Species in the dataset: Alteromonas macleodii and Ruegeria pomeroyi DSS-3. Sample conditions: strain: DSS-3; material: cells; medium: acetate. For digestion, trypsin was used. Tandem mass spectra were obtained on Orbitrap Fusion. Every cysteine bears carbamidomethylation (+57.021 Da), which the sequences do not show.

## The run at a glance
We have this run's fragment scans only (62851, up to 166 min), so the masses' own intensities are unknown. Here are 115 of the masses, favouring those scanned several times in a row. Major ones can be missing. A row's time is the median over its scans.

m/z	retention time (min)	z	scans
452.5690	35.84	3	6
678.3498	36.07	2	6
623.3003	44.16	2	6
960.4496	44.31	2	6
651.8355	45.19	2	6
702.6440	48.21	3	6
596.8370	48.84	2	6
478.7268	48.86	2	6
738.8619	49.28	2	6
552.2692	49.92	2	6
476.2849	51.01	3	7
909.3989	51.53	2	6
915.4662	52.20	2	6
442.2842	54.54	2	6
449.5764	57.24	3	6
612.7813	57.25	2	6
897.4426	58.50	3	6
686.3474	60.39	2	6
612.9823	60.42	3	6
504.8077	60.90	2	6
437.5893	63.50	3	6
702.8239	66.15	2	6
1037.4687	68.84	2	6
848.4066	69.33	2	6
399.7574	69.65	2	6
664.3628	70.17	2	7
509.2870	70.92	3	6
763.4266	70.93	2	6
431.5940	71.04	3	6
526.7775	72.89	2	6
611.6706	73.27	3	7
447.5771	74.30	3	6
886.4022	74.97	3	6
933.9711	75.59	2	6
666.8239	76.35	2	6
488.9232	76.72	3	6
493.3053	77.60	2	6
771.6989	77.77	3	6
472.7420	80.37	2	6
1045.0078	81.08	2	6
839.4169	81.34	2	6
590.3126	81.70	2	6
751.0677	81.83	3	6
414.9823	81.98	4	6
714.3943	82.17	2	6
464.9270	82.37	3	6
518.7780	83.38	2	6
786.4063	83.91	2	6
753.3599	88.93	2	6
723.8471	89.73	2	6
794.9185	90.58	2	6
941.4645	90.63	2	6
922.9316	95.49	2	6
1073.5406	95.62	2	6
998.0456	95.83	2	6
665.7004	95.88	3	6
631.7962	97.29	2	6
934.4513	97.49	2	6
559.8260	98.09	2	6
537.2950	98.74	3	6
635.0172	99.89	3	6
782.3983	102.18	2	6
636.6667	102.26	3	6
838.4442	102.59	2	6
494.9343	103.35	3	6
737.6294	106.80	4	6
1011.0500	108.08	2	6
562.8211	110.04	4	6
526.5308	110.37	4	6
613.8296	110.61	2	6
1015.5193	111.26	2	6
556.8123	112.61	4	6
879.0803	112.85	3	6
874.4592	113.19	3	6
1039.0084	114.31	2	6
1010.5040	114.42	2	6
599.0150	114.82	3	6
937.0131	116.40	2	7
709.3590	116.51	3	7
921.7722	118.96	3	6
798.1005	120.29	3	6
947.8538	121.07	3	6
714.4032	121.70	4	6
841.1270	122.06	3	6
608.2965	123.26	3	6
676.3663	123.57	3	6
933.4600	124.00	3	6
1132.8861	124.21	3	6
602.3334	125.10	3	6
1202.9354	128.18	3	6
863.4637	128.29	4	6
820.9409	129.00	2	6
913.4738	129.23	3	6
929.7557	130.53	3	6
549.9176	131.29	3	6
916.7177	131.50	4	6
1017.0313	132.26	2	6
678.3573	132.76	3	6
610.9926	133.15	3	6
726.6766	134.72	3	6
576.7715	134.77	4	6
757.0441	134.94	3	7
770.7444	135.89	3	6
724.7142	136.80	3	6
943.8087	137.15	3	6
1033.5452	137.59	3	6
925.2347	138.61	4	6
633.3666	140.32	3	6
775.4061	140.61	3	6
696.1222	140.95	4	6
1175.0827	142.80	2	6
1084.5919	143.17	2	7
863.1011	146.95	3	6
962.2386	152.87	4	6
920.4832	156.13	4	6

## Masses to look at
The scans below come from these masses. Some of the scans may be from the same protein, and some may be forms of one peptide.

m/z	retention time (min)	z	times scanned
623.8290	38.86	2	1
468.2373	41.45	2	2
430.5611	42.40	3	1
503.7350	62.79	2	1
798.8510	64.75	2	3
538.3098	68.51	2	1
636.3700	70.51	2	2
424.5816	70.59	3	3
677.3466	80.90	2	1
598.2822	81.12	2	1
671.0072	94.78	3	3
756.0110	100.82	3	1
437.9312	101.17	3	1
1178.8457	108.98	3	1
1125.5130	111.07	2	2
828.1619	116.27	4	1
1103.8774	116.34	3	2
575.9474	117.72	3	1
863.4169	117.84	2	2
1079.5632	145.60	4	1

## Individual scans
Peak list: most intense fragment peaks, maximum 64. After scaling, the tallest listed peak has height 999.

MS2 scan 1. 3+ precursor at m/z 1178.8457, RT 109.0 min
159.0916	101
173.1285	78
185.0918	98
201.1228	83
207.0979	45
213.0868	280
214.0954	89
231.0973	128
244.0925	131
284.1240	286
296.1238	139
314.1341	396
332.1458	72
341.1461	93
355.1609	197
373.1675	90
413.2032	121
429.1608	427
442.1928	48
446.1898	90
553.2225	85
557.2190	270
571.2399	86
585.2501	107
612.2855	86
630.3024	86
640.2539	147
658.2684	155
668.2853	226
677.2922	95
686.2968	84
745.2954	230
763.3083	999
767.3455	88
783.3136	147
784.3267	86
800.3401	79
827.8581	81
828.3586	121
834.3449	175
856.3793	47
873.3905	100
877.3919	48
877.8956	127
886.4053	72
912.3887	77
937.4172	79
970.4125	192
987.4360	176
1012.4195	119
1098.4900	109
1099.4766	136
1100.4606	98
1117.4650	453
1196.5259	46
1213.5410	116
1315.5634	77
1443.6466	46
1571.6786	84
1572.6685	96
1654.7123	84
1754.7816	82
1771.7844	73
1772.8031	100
Possible peptides: {"WWGTVNENPETGAETVTETVSEPDAAPSEDQTS": "90%"}
Peak assignments: 159.09: imm. W; 207.10: y2; 284.12: int PDA; 296.12: int SEP-18; 314.13: int SEP; 332.15: int TET; 341.15: int ENP; 355.16: b2-18; 373.17: b2; 413.20: int VSEP; 429.16: int SEPD; 442.19: int NPET; 557.22: int PSEDQ; 585.25: int PETGAE; 612.29: b5-18; 630.30: b5; 658.27: int PSEDQT; 745.30: y7-18; 763.31: y7; 834.34: y8; 856.38: b7-17; 873.39: b7; 970.41: b8-17; 987.44: b8; 1117.47: y11; 1213.54: b10; 1571.68: b14; 1572.67: b14 isotope; 1654.71: b15-18; 1754.78: b16-17; 1771.78: b16

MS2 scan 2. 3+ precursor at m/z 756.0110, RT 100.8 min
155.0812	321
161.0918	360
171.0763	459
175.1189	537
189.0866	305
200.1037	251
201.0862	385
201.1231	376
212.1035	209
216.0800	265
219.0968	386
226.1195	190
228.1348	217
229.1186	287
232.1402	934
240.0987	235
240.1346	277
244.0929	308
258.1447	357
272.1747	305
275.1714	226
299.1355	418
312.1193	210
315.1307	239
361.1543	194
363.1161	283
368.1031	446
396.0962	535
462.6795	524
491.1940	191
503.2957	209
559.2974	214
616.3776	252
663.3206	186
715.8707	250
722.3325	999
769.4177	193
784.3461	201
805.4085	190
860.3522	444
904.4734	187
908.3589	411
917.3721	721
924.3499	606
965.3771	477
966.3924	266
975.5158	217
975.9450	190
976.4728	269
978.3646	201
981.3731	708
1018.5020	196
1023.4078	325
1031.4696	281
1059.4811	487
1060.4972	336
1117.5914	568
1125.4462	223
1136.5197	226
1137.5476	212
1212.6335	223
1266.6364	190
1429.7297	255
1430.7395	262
Possible peptides: {"MTLAQAEAGADIIGPSDM[Oxidation]MDGR": "30%", "MTLAQAEAGADIIGPSDMM[Oxidation]DGR": "25%", "something else": "45%"}
Localization is not certain.
Peak assignments (top candidate): 175.12: y1; 232.14: y2; 462.68: y8(2+); 491.19: y9(2+); 860.35: y8-64; 917.37: y9-64; 924.35: y8; 981.37: y9; 1059.48: b11

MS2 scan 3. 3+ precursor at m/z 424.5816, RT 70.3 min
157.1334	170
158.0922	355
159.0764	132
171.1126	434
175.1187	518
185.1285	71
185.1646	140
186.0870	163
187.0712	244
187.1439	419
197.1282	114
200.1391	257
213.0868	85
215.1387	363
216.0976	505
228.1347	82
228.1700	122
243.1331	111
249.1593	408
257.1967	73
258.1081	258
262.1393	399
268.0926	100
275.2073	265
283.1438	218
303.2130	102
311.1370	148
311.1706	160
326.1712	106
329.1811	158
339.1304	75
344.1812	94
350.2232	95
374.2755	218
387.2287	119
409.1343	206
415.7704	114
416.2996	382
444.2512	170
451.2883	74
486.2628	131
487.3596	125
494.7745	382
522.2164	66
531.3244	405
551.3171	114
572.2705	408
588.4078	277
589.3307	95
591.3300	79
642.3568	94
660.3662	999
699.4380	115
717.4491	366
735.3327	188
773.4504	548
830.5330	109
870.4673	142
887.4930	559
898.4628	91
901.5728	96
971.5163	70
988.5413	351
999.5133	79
Possible peptides: {"AVITNIEDLKR": "99%"}
Peak assignments: 158.09: y1-17; 171.11: b2; 175.12: y1; 187.14: int IT-28; 197.13: int IT-18; 200.14: y3-17(2+); 215.14: int IT; 216.10: int TN; 228.13: int NI; 243.13: int IE; 303.21: y2; 311.17: int ITN-18; 329.18: int ITN; 387.23: y6(2+); 416.30: y3; 444.25: y7(2+); 486.26: y8-17(2+); 494.77: y8(2+); 531.32: y4; 551.32: y9(2+); 642.36: y5-18; 660.37: y5; 773.45: y6; 870.47: y7-17; 887.49: y7; 971.52: y8-17; 988.54: y8

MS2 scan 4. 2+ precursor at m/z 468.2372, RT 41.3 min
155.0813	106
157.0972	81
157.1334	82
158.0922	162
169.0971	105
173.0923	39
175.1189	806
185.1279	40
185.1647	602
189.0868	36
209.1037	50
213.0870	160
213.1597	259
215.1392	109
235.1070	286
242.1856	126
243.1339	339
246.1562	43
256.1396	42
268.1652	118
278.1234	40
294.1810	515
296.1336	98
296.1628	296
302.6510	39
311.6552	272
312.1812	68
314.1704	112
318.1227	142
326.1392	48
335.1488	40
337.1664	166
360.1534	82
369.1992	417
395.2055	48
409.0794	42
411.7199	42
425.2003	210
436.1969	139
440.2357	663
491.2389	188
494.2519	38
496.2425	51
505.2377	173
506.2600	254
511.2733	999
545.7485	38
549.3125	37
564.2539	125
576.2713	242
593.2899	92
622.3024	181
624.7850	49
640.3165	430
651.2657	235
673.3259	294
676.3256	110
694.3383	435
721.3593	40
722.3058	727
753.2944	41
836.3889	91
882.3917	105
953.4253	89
Possible peptides: {"[Gln->pyro-Glu]-QALEAAGHR": "99%"}
Peak assignments: 155.08: a2; 157.13: int AL-28; 158.09: y1-17; 175.12: y1; 185.13: int AL; 215.14: int LE-28; 243.13: int LE; 256.14: y5(2+); 268.17: a3; 296.16: b3; 311.66: y6-18(2+); 312.18: y2; 314.17: int ALE; 369.20: y3; 425.20: b4; 440.24: y4; 494.25: y5-17; 496.24: b5; 511.27: y5; 622.30: y6-18; 640.32: y6
Likely co-fragmented peptide: GVSAHANGFQTCR, charge 3, m/z 468.89; its peaks: 157.10: b2; 335.15: y2; 436.20: y3; 564.25: y4; 882.39: y7; 953.43: y8

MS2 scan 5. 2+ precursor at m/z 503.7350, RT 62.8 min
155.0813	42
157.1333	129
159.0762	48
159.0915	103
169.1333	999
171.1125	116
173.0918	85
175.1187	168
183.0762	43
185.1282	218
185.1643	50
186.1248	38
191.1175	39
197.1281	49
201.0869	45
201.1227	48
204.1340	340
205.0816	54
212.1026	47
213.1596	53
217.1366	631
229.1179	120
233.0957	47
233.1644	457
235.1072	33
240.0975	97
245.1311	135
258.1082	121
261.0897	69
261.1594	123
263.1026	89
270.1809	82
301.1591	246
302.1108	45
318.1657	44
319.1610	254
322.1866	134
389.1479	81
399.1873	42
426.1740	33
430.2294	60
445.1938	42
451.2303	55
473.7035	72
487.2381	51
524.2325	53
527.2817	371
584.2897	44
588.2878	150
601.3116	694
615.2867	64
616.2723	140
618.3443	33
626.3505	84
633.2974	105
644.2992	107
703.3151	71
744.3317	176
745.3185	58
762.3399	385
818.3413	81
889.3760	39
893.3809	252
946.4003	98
Possible peptides: {"LMEQWDGK": "99%"}
Peak assignments: 159.09: imm. W; 186.12: y2-18; 204.13: y2; 217.14: a2; 245.13: b2; 319.16: y3; 389.15: int MEQ; 615.29: y5-18; 616.27: y5-17; 633.30: y5; 744.33: y6-18; 745.32: y6-17; 762.34: y6; 893.38: y7

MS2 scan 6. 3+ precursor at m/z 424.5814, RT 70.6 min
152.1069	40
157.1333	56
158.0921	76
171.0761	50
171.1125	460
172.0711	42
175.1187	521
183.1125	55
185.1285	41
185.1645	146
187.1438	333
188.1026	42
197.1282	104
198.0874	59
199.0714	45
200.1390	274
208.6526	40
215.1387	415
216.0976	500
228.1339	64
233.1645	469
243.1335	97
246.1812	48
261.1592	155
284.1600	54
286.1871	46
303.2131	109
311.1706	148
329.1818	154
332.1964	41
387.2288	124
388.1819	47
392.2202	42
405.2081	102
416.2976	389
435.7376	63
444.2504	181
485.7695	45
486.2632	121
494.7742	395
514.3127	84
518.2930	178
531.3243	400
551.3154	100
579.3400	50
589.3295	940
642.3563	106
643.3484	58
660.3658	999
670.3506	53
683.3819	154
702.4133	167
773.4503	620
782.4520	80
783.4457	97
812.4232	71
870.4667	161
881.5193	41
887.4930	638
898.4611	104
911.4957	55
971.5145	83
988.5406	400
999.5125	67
The same precursor as scan 3 and at about the same time. Recurring here: scan 3's y5, y6, y6(2+), y7, y7(2+), y8, y8(2+) and y9(2+).
Possible peptides: {"AVITNIEDLKR": "99%"}
Peak assignments: 158.09: y1-17; 171.11: b2; 175.12: y1; 187.14: int IT-28; 188.10: int TN-28; 197.13: int IT-18; 198.09: int TN-18; 200.14: y3-17(2+); 208.65: y3(2+); 215.14: int IT; 216.10: int TN; 228.13: int NI; 243.13: int IE; 286.19: y2-17; 303.21: y2; 311.17: int ITN-18; 329.18: int ITN; 387.23: y6(2+); 416.30: y3; 435.74: y7-17(2+); 444.25: y7(2+); 485.77: y8-18(2+); 486.26: y8-17(2+); 494.77: y8(2+); 531.32: y4; 551.32: y9(2+); 642.36: y5-18; 660.37: y5; 773.45: y6; 870.47: y7-17; 887.49: y7; 971.51: y8-17; 988.54: y8

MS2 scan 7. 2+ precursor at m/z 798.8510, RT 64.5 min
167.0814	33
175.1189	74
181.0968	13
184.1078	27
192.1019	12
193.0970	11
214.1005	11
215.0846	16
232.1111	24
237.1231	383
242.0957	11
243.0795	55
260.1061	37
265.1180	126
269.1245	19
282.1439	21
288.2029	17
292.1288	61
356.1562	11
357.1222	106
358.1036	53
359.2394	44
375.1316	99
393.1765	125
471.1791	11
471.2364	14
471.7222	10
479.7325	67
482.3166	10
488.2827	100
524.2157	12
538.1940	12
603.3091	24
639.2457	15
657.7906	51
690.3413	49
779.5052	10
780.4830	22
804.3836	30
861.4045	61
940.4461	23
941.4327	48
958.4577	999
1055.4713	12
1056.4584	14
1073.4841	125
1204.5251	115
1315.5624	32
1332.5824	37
Possible peptides: {"TYQMDPGNSDEALR": "99%"}
Peak assignments: 175.12: y1; 232.11: int QM-28; 237.12: a2; 260.11: int QM; 265.12: b2; 269.12: int PGN; 288.20: y2; 292.13: int YQ; 356.16: int PGNS; 359.24: y3; 375.13: int QMD; 393.18: b3; 471.18: int PGNSD; 479.73: y9(2+); 488.28: y4; 524.22: b4; 538.19: int YQMD; 603.31: y5; 639.25: b5; 657.79: y12-18(2+); 690.34: y6; 804.38: y7; 861.40: y8; 940.45: y9-18; 941.43: y9-17; 958.46: y9; 1055.47: y10-18; 1056.46: y10-17; 1073.48: y10; 1204.53: y11; 1315.56: y12-17; 1332.58: y12

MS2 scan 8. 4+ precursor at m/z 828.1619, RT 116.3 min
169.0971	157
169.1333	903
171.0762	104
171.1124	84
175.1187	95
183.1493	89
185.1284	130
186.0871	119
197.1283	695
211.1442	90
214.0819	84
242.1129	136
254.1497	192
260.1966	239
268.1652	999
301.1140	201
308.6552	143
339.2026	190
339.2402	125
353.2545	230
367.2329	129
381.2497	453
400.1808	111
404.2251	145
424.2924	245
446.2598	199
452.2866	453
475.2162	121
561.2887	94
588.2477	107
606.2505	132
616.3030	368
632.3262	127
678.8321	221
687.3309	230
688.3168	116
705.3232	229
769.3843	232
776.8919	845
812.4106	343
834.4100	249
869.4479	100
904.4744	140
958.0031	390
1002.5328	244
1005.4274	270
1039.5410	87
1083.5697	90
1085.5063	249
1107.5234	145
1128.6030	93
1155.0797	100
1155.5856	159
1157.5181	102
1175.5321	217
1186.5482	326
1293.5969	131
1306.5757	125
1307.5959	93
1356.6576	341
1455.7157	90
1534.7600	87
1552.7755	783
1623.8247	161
Possible peptides: {"STASQMVGQDVAMPVALAPVGLTGMQHADGEIK": "99%"}
Peak assignments: 169.10: int AP; 169.13: int PV-28; 171.08: b2-18; 171.11: int VA; 185.13: int AL; 186.09: int GQ; 197.13: int PV; 242.11: b3-18; 254.15: int PVG; 260.20: y2; 268.17: int PVA; 301.11: int GQD; 367.23: int PVGL; 381.25: int PVAL; 400.18: int VGQD; 446.26: y4; 452.29: int PVALA; 475.22: b5; 561.29: y5; 588.25: b6-18; 606.25: b6; 632.33: y6; 678.83: y13(2+); 705.32: b7; 769.38: y7; 776.89: y15(2+); 812.41: y16(2+); 904.47: y18(2+); 1002.53: y20(2+); 1005.43: b10; 1085.51: y10; 1157.52: b12-18; 1175.53: b12; 1186.55: y11; 1306.58: b13; 1356.66: y13; 1455.72: y14; 1534.76: y15-18; 1552.78: y15; 1623.82: y16

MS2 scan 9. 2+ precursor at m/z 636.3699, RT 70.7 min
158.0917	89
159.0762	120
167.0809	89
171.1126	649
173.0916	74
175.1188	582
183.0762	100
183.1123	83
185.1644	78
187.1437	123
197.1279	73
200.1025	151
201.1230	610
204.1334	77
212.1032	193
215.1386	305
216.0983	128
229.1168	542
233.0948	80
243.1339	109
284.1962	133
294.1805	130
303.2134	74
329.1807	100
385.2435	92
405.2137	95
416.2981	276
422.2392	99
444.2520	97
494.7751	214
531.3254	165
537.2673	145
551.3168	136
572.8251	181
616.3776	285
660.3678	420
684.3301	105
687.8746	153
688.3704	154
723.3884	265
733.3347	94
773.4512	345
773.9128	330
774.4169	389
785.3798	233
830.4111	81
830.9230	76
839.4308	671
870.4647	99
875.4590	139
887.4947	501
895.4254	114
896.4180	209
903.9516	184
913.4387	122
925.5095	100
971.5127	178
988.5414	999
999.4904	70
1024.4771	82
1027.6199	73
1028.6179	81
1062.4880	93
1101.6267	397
The same neutral mass as scan 3, at another charge and at about the same time. Shared peaks include that scan's y4, y5, y6, y7, y7(2+), y8, y8(2+) and y9(2+).
Possible peptides: {"AVITNIEDLKR": "99%"}
Peak assignments: 158.09: y1-17; 171.11: b2; 175.12: y1; 187.14: int IT-28; 197.13: int IT-18; 201.12: int DL-28; 215.14: int IT; 216.10: int TN; 229.12: int DL; 243.13: int IE; 284.20: b3; 303.21: y2; 329.18: int ITN; 385.24: b4; 416.30: y3; 444.25: y7(2+); 494.78: y8(2+); 531.33: y4; 551.32: y9(2+); 660.37: y5; 773.45: y6; 870.46: y7-17; 887.49: y7; 971.51: y8-17; 988.54: y8; 1101.63: y9

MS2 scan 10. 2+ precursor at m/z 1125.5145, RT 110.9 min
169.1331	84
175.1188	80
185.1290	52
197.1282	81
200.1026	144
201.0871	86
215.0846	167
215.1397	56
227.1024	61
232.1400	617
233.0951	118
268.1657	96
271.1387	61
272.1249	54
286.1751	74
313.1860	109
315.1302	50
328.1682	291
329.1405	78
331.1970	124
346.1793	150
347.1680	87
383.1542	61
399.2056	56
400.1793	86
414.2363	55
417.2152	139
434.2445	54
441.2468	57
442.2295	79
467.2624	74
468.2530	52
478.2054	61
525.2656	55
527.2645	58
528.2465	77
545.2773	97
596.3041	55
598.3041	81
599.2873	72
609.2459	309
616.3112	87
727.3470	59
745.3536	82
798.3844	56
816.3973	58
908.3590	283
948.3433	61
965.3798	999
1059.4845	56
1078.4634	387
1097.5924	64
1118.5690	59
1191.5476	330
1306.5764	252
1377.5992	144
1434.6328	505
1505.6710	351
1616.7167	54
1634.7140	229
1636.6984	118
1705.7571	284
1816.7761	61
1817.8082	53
Possible peptides: {"MTLAQAEAGADIIGPSDMMDGR": "99%"}
Peak assignments: 175.12: y1; 185.13: int LA; 197.13: int TL-18; 200.10: int AQ; 201.09: int AE; 215.08: b2-18; 215.14: int TL; 232.14: y2; 233.10: b2; 268.17: int IGP; 271.14: int AQA; 272.12: int AEA; 286.18: int TLA; 313.19: int LAQ; 315.13: int AGAD; 328.17: b3-18; 346.18: b3; 347.17: y3; 399.21: b4-18; 400.18: int AQAE; 414.24: int TLAQ; 417.22: b4; 478.21: y4; 527.26: b5-18; 528.25: b5-17; 545.28: b5; 598.30: b6-18; 599.29: b6-17; 609.25: y5; 616.31: b6; 727.35: b7-18; 745.35: b7; 798.38: b8-18; 816.40: b8; 908.36: y8; 965.38: y9; 1059.48: b11; 1078.46: y10; 1191.55: y11; 1306.58: y12; 1377.60: y13; 1434.63: y14; 1505.67: y15; 1634.71: y16; 1705.76: y17; 1816.78: y18-17

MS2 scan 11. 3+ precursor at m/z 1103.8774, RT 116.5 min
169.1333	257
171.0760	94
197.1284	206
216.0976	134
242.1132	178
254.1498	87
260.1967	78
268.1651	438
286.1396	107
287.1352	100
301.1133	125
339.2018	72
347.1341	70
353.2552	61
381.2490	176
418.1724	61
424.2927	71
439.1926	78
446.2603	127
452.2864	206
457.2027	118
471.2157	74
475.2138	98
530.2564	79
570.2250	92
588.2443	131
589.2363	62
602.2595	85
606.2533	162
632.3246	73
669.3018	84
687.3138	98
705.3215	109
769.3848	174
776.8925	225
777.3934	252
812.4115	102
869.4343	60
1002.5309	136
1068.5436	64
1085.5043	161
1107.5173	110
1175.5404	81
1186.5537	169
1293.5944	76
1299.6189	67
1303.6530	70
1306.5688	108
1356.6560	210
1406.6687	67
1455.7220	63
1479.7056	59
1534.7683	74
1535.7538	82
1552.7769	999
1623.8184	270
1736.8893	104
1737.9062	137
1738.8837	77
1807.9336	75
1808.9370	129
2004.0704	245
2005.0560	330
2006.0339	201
The same neutral mass as scan 8, at another charge and at about the same time. Recurring here: that scan's y11, y13, y14, y15, y15(2+), y16, y16(2+) and y20(2+).
Possible peptides: {"STASQMVGQDVAMPVALAPVGLTGMQHADGEIK": "99%"}
Peak assignments: 169.13: int PV-28; 171.08: b2-18; 197.13: int PV; 216.10: int SQ; 242.11: b3-18; 254.15: int PVG; 260.20: y2; 268.17: int PVA; 286.14: int DVA; 287.14: int ASQ; 301.11: int GQD; 381.25: int PVAL; 418.17: int ASQM; 446.26: y4; 452.29: int PVALA; 457.20: b5-18; 475.21: b5; 588.24: b6-18; 606.25: b6; 632.32: y6; 687.31: b7-18; 705.32: b7; 769.38: y7; 776.89: y15(2+); 777.39: y15(2+) isotope; 812.41: y16(2+); 1002.53: y20(2+); 1085.50: y10; 1175.54: b12; 1186.55: y11; 1306.57: b13; 1356.66: y13; 1455.72: y14; 1534.77: y15-18; 1535.75: y15-17; 1552.78: y15; 1623.82: y16; 1736.89: y17; 1737.91: y17 isotope; 1807.93: y18; 1808.94: y18 isotope; 2004.07: y20

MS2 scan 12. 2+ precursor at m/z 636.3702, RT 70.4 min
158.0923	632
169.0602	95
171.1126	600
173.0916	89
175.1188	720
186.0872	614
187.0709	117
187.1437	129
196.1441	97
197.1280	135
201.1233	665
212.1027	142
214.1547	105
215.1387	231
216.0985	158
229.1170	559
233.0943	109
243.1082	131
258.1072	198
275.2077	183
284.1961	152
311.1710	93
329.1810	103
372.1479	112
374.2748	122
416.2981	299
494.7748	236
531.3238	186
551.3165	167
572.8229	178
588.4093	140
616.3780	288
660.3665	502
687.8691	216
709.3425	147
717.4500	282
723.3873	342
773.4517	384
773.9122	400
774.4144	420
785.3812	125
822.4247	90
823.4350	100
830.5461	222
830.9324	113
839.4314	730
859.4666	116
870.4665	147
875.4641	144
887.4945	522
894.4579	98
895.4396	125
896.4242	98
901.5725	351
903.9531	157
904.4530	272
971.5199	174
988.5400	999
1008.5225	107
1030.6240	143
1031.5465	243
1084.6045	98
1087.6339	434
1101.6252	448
Same precursor as scan 9 and at about the same time. Shared peaks include scan 9's y4, y5, y6, y7, y8, y8(2+), y9 and y9(2+).
Possible peptides: {"AVITNIEDLKR": "99%"}
Peak assignments: 158.09: y1-17; 171.11: b2; 175.12: y1; 284.20: b3; 311.17: int ITN-18; 329.18: int ITN; 416.30: y3; 494.77: y8(2+); 531.32: y4; 551.32: y9(2+); 660.37: y5; 773.45: y6; 870.47: y7-17; 887.49: y7; 971.52: y8-17; 988.54: y8; 1084.60: y9-17; 1101.63: y9
Likely co-fragmented peptide: NAGEAIETLVKK, charge 2, m/z 636.86; its peaks: 186.09: b2; 243.11: b3; 275.21: y2; 372.15: b4; 374.27: y3; 588.41: y5; 717.45: y6; 901.57: y8; 1087.63: y10

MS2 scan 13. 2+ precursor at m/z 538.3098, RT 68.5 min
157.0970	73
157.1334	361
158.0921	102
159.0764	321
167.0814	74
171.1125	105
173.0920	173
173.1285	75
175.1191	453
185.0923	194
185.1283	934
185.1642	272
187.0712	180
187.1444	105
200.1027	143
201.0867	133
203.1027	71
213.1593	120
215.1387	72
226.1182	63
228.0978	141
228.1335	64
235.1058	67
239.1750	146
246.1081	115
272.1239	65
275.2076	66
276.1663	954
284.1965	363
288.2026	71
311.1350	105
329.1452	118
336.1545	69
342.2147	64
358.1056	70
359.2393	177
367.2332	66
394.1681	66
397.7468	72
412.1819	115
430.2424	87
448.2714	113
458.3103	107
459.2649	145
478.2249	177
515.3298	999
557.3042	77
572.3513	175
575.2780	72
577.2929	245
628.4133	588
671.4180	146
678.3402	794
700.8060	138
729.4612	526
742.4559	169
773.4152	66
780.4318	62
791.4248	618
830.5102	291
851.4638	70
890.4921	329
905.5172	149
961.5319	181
Possible peptides: {"SGTTTLGVALR": "99%"}
Peak assignments: 158.09: y1-17; 175.12: y1; 228.10: b3-18; 228.13: int GVA; 246.11: b3; 288.20: y2; 329.15: b4-18; 342.21: y3-17; 359.24: y3; 458.31: y4; 515.33: y5; 628.41: y6; 729.46: y7; 830.51: y8
Likely co-fragmented peptide: IAVLTVSDTR, charge 2, m/z 537.81; its peaks: 185.13: b2; 276.17: y2; 284.20: b3; 478.22: y4; 577.29: y5; 678.34: y6; 791.42: y7; 890.49: y8; 961.53: y9

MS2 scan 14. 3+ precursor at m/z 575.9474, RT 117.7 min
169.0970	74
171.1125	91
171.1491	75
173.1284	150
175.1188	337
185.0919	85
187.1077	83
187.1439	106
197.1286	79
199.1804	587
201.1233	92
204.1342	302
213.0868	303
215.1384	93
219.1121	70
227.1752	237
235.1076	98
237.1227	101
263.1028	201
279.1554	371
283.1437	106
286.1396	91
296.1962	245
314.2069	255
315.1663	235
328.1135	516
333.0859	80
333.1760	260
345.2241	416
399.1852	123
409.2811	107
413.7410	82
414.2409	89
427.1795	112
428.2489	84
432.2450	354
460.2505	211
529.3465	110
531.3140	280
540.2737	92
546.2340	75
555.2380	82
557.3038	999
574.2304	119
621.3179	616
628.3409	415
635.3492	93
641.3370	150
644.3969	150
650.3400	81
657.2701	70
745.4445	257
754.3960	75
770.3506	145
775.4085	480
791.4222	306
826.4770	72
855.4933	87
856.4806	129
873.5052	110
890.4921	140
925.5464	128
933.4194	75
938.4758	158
Possible peptides: {"AGCDGILTYFAPDVAR": "99%"}
Peak assignments: 175.12: y1; 279.16: y5(2+); 286.14: int DGI; 333.09: int GCD; 345.22: y3; 460.25: y4; 540.27: y5-17; 546.23: a6; 557.30: y5; 574.23: b6; 628.34: y6; 770.35: b8-18; 775.41: y7; 933.42: b9-18; 938.48: y8
Likely co-fragmented peptide: LLSLPDDVQTLVVEGK, charge 3, m/z 575.99; its peaks: 204.13: y2; 227.18: b2; 314.21: b3; 333.18: y3; 432.25: y4; 531.31: y5; 644.40: y6; 745.44: y7; 754.40: b7; 873.51: y8

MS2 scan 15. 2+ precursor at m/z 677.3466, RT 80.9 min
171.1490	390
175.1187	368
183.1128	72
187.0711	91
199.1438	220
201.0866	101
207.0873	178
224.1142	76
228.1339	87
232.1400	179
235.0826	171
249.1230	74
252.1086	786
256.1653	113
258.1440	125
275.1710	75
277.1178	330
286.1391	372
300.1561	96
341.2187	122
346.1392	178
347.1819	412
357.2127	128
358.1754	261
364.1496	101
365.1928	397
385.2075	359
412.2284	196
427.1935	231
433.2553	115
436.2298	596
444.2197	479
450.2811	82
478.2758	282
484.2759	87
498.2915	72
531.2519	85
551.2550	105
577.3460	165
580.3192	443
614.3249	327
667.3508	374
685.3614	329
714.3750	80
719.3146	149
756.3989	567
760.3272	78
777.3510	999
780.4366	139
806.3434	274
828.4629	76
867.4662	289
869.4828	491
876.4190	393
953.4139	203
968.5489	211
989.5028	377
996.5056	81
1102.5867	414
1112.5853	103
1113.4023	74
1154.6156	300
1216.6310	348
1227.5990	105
Possible peptides: {"HNLLVPEDFGGR": "99%"}
Peak assignments: 175.12: y1; 224.11: a2; 232.14: y2; 235.08: b2-17; 252.11: b2; 341.22: int NLL; 347.18: b3-18; 365.19: b3; 436.23: y4; 450.28: a4; 478.28: b4; 551.26: y5; 577.35: b5; 760.33: y7-17; 777.35: y7; 876.42: y8; 989.50: y9; 1102.59: y10; 1216.63: y11
Likely co-fragmented peptide: VVGEVIAAGIPGDR, charge 2, m/z 676.88; its peaks: 199.14: b2; 256.17: b3; 385.21: b4; 444.22: y4; 484.28: b5; 614.32: y6; 685.36: y7; 756.40: y8; 869.48: y9; 968.55: y10; 1154.62: y12

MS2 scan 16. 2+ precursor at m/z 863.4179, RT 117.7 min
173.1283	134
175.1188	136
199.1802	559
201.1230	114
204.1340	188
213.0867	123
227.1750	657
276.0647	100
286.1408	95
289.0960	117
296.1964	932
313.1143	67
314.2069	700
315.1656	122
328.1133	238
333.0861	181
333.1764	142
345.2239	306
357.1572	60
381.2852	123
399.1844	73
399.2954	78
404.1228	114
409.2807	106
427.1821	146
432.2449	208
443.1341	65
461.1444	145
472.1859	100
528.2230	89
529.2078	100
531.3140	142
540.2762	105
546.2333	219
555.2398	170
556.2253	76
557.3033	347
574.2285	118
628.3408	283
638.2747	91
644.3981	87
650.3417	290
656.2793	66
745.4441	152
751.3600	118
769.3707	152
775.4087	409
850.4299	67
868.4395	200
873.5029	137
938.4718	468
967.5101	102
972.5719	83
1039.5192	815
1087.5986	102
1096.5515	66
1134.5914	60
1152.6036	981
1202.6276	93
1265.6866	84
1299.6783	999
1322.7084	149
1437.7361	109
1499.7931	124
The same neutral mass as scan 14, in a different charge state and at about the same time. Recurring here: scan 14's b6, y1, y3, y5, y6, y7 and y8.
Possible peptides: {"AGCDGILTYFAPDVAR": "99%"}
Peak assignments: 175.12: y1; 286.14: int DGI; 289.10: b3; 333.09: int GCD; 345.22: y3; 404.12: b4; 443.13: b5-18; 461.14: b5; 540.28: y5-17; 546.23: a6; 557.30: y5; 574.23: b6; 628.34: y6; 775.41: y7; 938.47: y8; 1039.52: y9; 1134.59: y10-18; 1152.60: y10; 1265.69: y11; 1322.71: y12; 1437.74: y13
Likely co-fragmented peptide: LLSLPDDVQTLVVEGK, charge 2, m/z 863.48; its peaks: 204.13: y2; 227.18: b2; 314.21: b3; 333.18: y3; 432.24: y4; 531.31: y5; 644.40: y6; 745.44: y7; 873.50: y8; 972.57: y9; 1087.60: y10; 1202.63: y11; 1299.68: y12; 1499.79: y14

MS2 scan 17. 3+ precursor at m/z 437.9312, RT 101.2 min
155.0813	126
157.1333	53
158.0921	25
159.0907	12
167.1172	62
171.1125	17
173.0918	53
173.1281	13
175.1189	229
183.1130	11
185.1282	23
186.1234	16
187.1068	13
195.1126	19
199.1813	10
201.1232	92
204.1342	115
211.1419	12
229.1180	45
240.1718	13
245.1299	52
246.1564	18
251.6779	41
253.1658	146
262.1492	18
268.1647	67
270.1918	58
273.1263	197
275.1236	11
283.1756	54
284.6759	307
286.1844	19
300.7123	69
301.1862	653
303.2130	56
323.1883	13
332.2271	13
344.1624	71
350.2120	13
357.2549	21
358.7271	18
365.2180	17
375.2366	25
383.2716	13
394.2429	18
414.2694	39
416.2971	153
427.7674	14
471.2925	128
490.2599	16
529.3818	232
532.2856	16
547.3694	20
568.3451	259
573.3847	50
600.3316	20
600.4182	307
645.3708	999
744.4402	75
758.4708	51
Possible peptides: {"LRIFDVPGLPGK": "99%"}
Peak assignments: 155.08: int PG; 171.11: int GL; 186.12: y2-18; 187.11: y2-17; 204.13: y2; 211.14: int LP; 253.17: b2-17; 268.16: int PGL; 270.19: b2; 283.18: y3-18; 284.68: y6(2+); 301.19: y3; 323.19: b5(2+); 365.22: int PGLP; 383.27: b3; 414.27: y4; 471.29: y5; 532.29: int RIFD; 568.35: y6; 645.37: b5; 744.44: b6

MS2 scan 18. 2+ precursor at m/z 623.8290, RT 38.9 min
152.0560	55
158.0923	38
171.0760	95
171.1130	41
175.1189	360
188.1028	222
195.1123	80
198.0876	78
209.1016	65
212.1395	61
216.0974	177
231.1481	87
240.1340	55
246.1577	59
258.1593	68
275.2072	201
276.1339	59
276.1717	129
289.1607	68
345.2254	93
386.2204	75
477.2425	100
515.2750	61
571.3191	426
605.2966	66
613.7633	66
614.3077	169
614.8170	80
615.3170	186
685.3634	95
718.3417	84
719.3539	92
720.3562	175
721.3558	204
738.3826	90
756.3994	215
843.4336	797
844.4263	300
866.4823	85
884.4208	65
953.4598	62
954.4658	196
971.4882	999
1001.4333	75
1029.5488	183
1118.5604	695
Possible peptides: {"KFQSANPEVAR": "99%"}
Peak assignments: 158.09: y1-17; 171.11: int VA; 175.12: y1; 188.10: int QS-28; 198.09: int QS-18; 216.10: int QS; 246.16: y2; 258.16: b2-18; 276.13: int FQ; 276.17: b2; 345.23: y3; 386.22: b3-18; 477.24: y9-18(2+); 571.32: y5; 615.32: p-17(2+); 685.36: y6; 738.38: y7-18; 756.40: y7; 843.43: y8; 884.42: b8-18; 954.47: y9-17; 971.49: y9; 1118.56: y10

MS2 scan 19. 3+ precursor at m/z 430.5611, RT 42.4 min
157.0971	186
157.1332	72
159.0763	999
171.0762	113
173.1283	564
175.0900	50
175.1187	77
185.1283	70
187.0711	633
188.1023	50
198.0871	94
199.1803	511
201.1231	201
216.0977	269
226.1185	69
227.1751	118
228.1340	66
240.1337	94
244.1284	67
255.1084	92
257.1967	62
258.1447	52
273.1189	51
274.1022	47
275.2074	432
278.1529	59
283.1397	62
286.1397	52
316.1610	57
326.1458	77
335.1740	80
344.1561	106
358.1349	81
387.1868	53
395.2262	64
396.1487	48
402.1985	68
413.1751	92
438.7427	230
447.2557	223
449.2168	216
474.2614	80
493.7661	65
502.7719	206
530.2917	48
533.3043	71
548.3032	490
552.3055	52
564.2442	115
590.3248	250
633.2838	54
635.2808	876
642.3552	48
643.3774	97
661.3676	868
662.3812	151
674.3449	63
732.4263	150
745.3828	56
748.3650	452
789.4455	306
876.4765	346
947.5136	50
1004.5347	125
Possible peptides: {"DAVGASGALTGDKK": "99%"}
Peak assignments: 157.10: int VG; 157.13: int AL-28; 159.08: a2; 185.13: int AL; 187.07: b2; 198.09: int GAS-18; 216.10: int GAS; 228.13: int AVG; 244.13: int DK; 257.20: y2-18; 258.14: a3; 273.12: int GASG; 274.10: int TGD; 275.21: y2; 286.14: b3; 387.19: int LTGD; 395.23: y8(2+); 402.20: int TGDK; 438.74: y9(2+); 447.26: y4; 474.26: y10(2+); 493.77: y11-18(2+); 502.77: y11(2+); 530.29: y5-18; 548.30: y5; 552.31: y12(2+); 643.38: y6-18; 732.43: y7; 789.45: y8; 876.48: y9; 947.51: y10; 1004.53: y11
Likely co-fragmented peptide: ILADNGMK, charge 2, m/z 431.23; its peaks: 227.18: b2; 278.15: y2; 335.17: y3; 449.22: y4; 564.24: y5; 635.28: y6; 748.37: y7

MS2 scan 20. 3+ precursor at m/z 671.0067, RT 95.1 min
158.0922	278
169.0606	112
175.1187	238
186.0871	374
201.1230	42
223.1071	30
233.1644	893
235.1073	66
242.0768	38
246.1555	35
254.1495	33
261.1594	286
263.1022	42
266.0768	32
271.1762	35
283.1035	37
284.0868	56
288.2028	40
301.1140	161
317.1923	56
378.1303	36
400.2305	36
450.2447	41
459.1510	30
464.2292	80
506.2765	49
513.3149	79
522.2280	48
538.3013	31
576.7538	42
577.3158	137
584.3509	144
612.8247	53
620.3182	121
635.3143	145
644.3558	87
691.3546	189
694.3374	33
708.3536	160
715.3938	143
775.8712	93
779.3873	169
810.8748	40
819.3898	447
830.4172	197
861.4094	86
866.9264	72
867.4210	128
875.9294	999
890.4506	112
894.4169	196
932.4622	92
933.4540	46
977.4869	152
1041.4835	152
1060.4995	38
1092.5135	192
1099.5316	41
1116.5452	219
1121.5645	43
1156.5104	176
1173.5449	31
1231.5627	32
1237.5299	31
Possible peptides: {"FILSYRDPEAQANSMIR": "99%"}
Peak assignments: 158.09: y1-17; 175.12: y1; 186.09: int AN; 201.12: int LS; 233.16: a2; 261.16: b2; 271.18: y2-17; 288.20: y2; 506.28: y4; 522.23: int SYRD; 620.32: y5; 691.35: y6; 694.34: y12(2+); 775.87: y13(2+); 810.87: y14-17(2+); 819.39: y14(2+); 866.93: y15-18(2+); 867.42: y15-17(2+); 875.93: y15(2+); 890.45: y8; 1116.55: y10; 1121.56: b9; 1231.56: y11

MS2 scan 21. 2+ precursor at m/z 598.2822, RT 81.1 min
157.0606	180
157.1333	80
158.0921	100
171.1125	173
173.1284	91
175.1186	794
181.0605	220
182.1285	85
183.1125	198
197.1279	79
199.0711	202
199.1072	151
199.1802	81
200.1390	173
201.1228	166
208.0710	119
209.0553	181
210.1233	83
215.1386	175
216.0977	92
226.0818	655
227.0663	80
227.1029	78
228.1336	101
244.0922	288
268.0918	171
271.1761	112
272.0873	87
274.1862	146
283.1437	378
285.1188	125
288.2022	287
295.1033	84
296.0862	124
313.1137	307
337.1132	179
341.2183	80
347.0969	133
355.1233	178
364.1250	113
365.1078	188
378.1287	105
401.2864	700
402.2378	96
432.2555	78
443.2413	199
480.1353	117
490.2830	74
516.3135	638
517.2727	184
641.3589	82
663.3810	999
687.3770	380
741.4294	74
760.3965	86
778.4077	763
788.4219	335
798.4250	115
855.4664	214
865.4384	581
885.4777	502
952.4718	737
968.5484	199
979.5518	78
Possible peptides: {"ENSSDFDLIR": "99%"}
Peak assignments: 158.09: y1-17; 175.12: y1; 216.10: a2; 226.08: b2-18; 227.07: b2-17; 244.09: b2; 271.18: y2-17; 288.20: y2; 313.11: b3-18; 378.13: int DFD; 401.29: y3; 516.31: y4; 663.38: y5; 760.40: y6-18; 778.41: y6; 865.44: y7; 952.47: y8

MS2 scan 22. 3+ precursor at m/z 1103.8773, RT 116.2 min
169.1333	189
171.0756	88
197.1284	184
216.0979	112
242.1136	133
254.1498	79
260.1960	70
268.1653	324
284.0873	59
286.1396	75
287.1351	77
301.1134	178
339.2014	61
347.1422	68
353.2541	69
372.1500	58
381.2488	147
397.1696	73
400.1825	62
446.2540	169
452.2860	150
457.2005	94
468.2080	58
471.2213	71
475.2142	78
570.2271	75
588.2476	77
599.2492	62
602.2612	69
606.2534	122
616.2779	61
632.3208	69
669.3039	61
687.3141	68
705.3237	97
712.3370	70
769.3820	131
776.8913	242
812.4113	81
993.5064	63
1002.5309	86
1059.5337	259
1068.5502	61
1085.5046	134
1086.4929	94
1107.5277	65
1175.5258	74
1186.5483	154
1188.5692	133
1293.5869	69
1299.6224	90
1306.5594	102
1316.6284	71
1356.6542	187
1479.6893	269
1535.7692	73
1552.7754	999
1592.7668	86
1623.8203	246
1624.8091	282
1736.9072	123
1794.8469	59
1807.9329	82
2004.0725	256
Same precursor as scan 11 and at about the same time. Shared peaks include scan 11's y15, y15(2+), y16, y16(2+), y17, y18, y20 and y20(2+).
Possible peptides: {"STASQMVGQDVAMPVALAPVGLTGMQHADGEIK": "99%"}
Peak assignments: 169.13: int PV-28; 171.08: b2-18; 197.13: int PV; 216.10: int SQ; 242.11: b3-18; 254.15: int PVG; 260.20: y2; 268.17: int PVA; 286.14: int DVA; 287.14: int ASQ; 301.11: int GQD; 381.25: int PVAL; 400.18: int VGQD; 446.25: y4; 452.29: int PVALA; 457.20: b5-18; 475.21: b5; 588.25: b6-18; 606.25: b6; 632.32: y6; 687.31: b7-18; 705.32: b7; 769.38: y7; 776.89: y15(2+); 812.41: y16(2+); 1002.53: y20(2+); 1059.53: y21-17(2+); 1085.50: y10; 1086.49: b11-18; 1175.53: b12; 1186.55: y11; 1299.62: y12; 1306.56: b13; 1356.65: y13; 1552.78: y15; 1623.82: y16; 1736.91: y17; 1807.93: y18; 2004.07: y20

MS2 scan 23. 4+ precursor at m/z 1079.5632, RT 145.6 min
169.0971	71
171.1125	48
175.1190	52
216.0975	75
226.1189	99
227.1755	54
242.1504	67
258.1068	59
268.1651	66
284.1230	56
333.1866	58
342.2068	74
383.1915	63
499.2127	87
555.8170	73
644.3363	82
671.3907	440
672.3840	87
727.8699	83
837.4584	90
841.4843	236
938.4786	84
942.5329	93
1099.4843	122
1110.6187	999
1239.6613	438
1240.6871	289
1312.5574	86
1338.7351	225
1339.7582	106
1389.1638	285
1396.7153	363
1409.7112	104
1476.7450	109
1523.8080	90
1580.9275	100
Possible peptides: not identified

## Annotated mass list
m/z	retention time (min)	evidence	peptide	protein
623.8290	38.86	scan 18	KFQSANPEVAR	Sulfotransferase family protein (Q5LQ48)
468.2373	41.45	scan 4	[Gln->pyro-Glu]-QALEAAGHR	hemB
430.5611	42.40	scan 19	DAVGASGALTGDKK	hemB
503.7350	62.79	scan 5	LMEQWDGK	L-lactate dehydrogenase, putative (Q5LV89)
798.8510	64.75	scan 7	TYQMDPGNSDEALR	hemB
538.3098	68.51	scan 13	SGTTTLGVALR	Sulfotransferase family protein (Q5LQ48)
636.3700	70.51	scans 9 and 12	AVITNIEDLKR	L-lactate dehydrogenase, putative (Q5LV89)
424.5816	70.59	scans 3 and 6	AVITNIEDLKR	L-lactate dehydrogenase, putative (Q5LV89)
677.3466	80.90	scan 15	HNLLVPEDFGGR	L-lactate dehydrogenase, putative (Q5LV89)
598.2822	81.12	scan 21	ENSSDFDLIR	L-lactate dehydrogenase, putative (Q5LV89)
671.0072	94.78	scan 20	FILSYRDPEAQANSMIR	Sulfotransferase family protein (Q5LQ48)
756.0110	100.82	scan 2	MTLAQAEAGADIIGPSDM[Oxidation]MDGR (only a guess)	hemB, if the peptide is right
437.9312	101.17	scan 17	LRIFDVPGLPGK	Sulfotransferase family protein (Q5LQ48)
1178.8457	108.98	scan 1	WWGTVNENPETGAETVTETVSEPDAAPSEDQTS	Sulfotransferase family protein (Q5LQ48)
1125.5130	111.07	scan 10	MTLAQAEAGADIIGPSDMMDGR	hemB
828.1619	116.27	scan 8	STASQMVGQDVAMPVALAPVGLTGMQHADGEIK	L-lactate dehydrogenase, putative (Q5LV89)
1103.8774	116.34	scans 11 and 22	STASQMVGQDVAMPVALAPVGLTGMQHADGEIK	L-lactate dehydrogenase, putative (Q5LV89)
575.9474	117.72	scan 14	AGCDGILTYFAPDVAR	hemB
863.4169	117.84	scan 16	AGCDGILTYFAPDVAR	hemB
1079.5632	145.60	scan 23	no label	-

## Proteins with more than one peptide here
- Scans 1, 13, 17, 18 and 20: 5 peptides of Sulfotransferase family protein (SPO2648, Q5LQ48). These scans cover residues 15-25, 38-48, 108-124, 133-144 and 197-229 of its 229 residues.
- Scans 3, 5, 6, 8, 9, 11, 12, 15, 21 and 22: 5 peptides of L-lactate dehydrogenase, putative (SPO0813, Q5LV89). These scans cover residues 2-12, 38-47, 60-92, 241-248 and 374-385 of its 387 residues.
- Scans 4, 7, 10, 14, 16 and 19: 5 peptides of Delta-aminolevulinic acid dehydratase (hemB, Q5LRP9). These scans cover residues 157-178, 184-192, 213-240 and 313-328 of its 332 residues. Scan 2 may belong here too.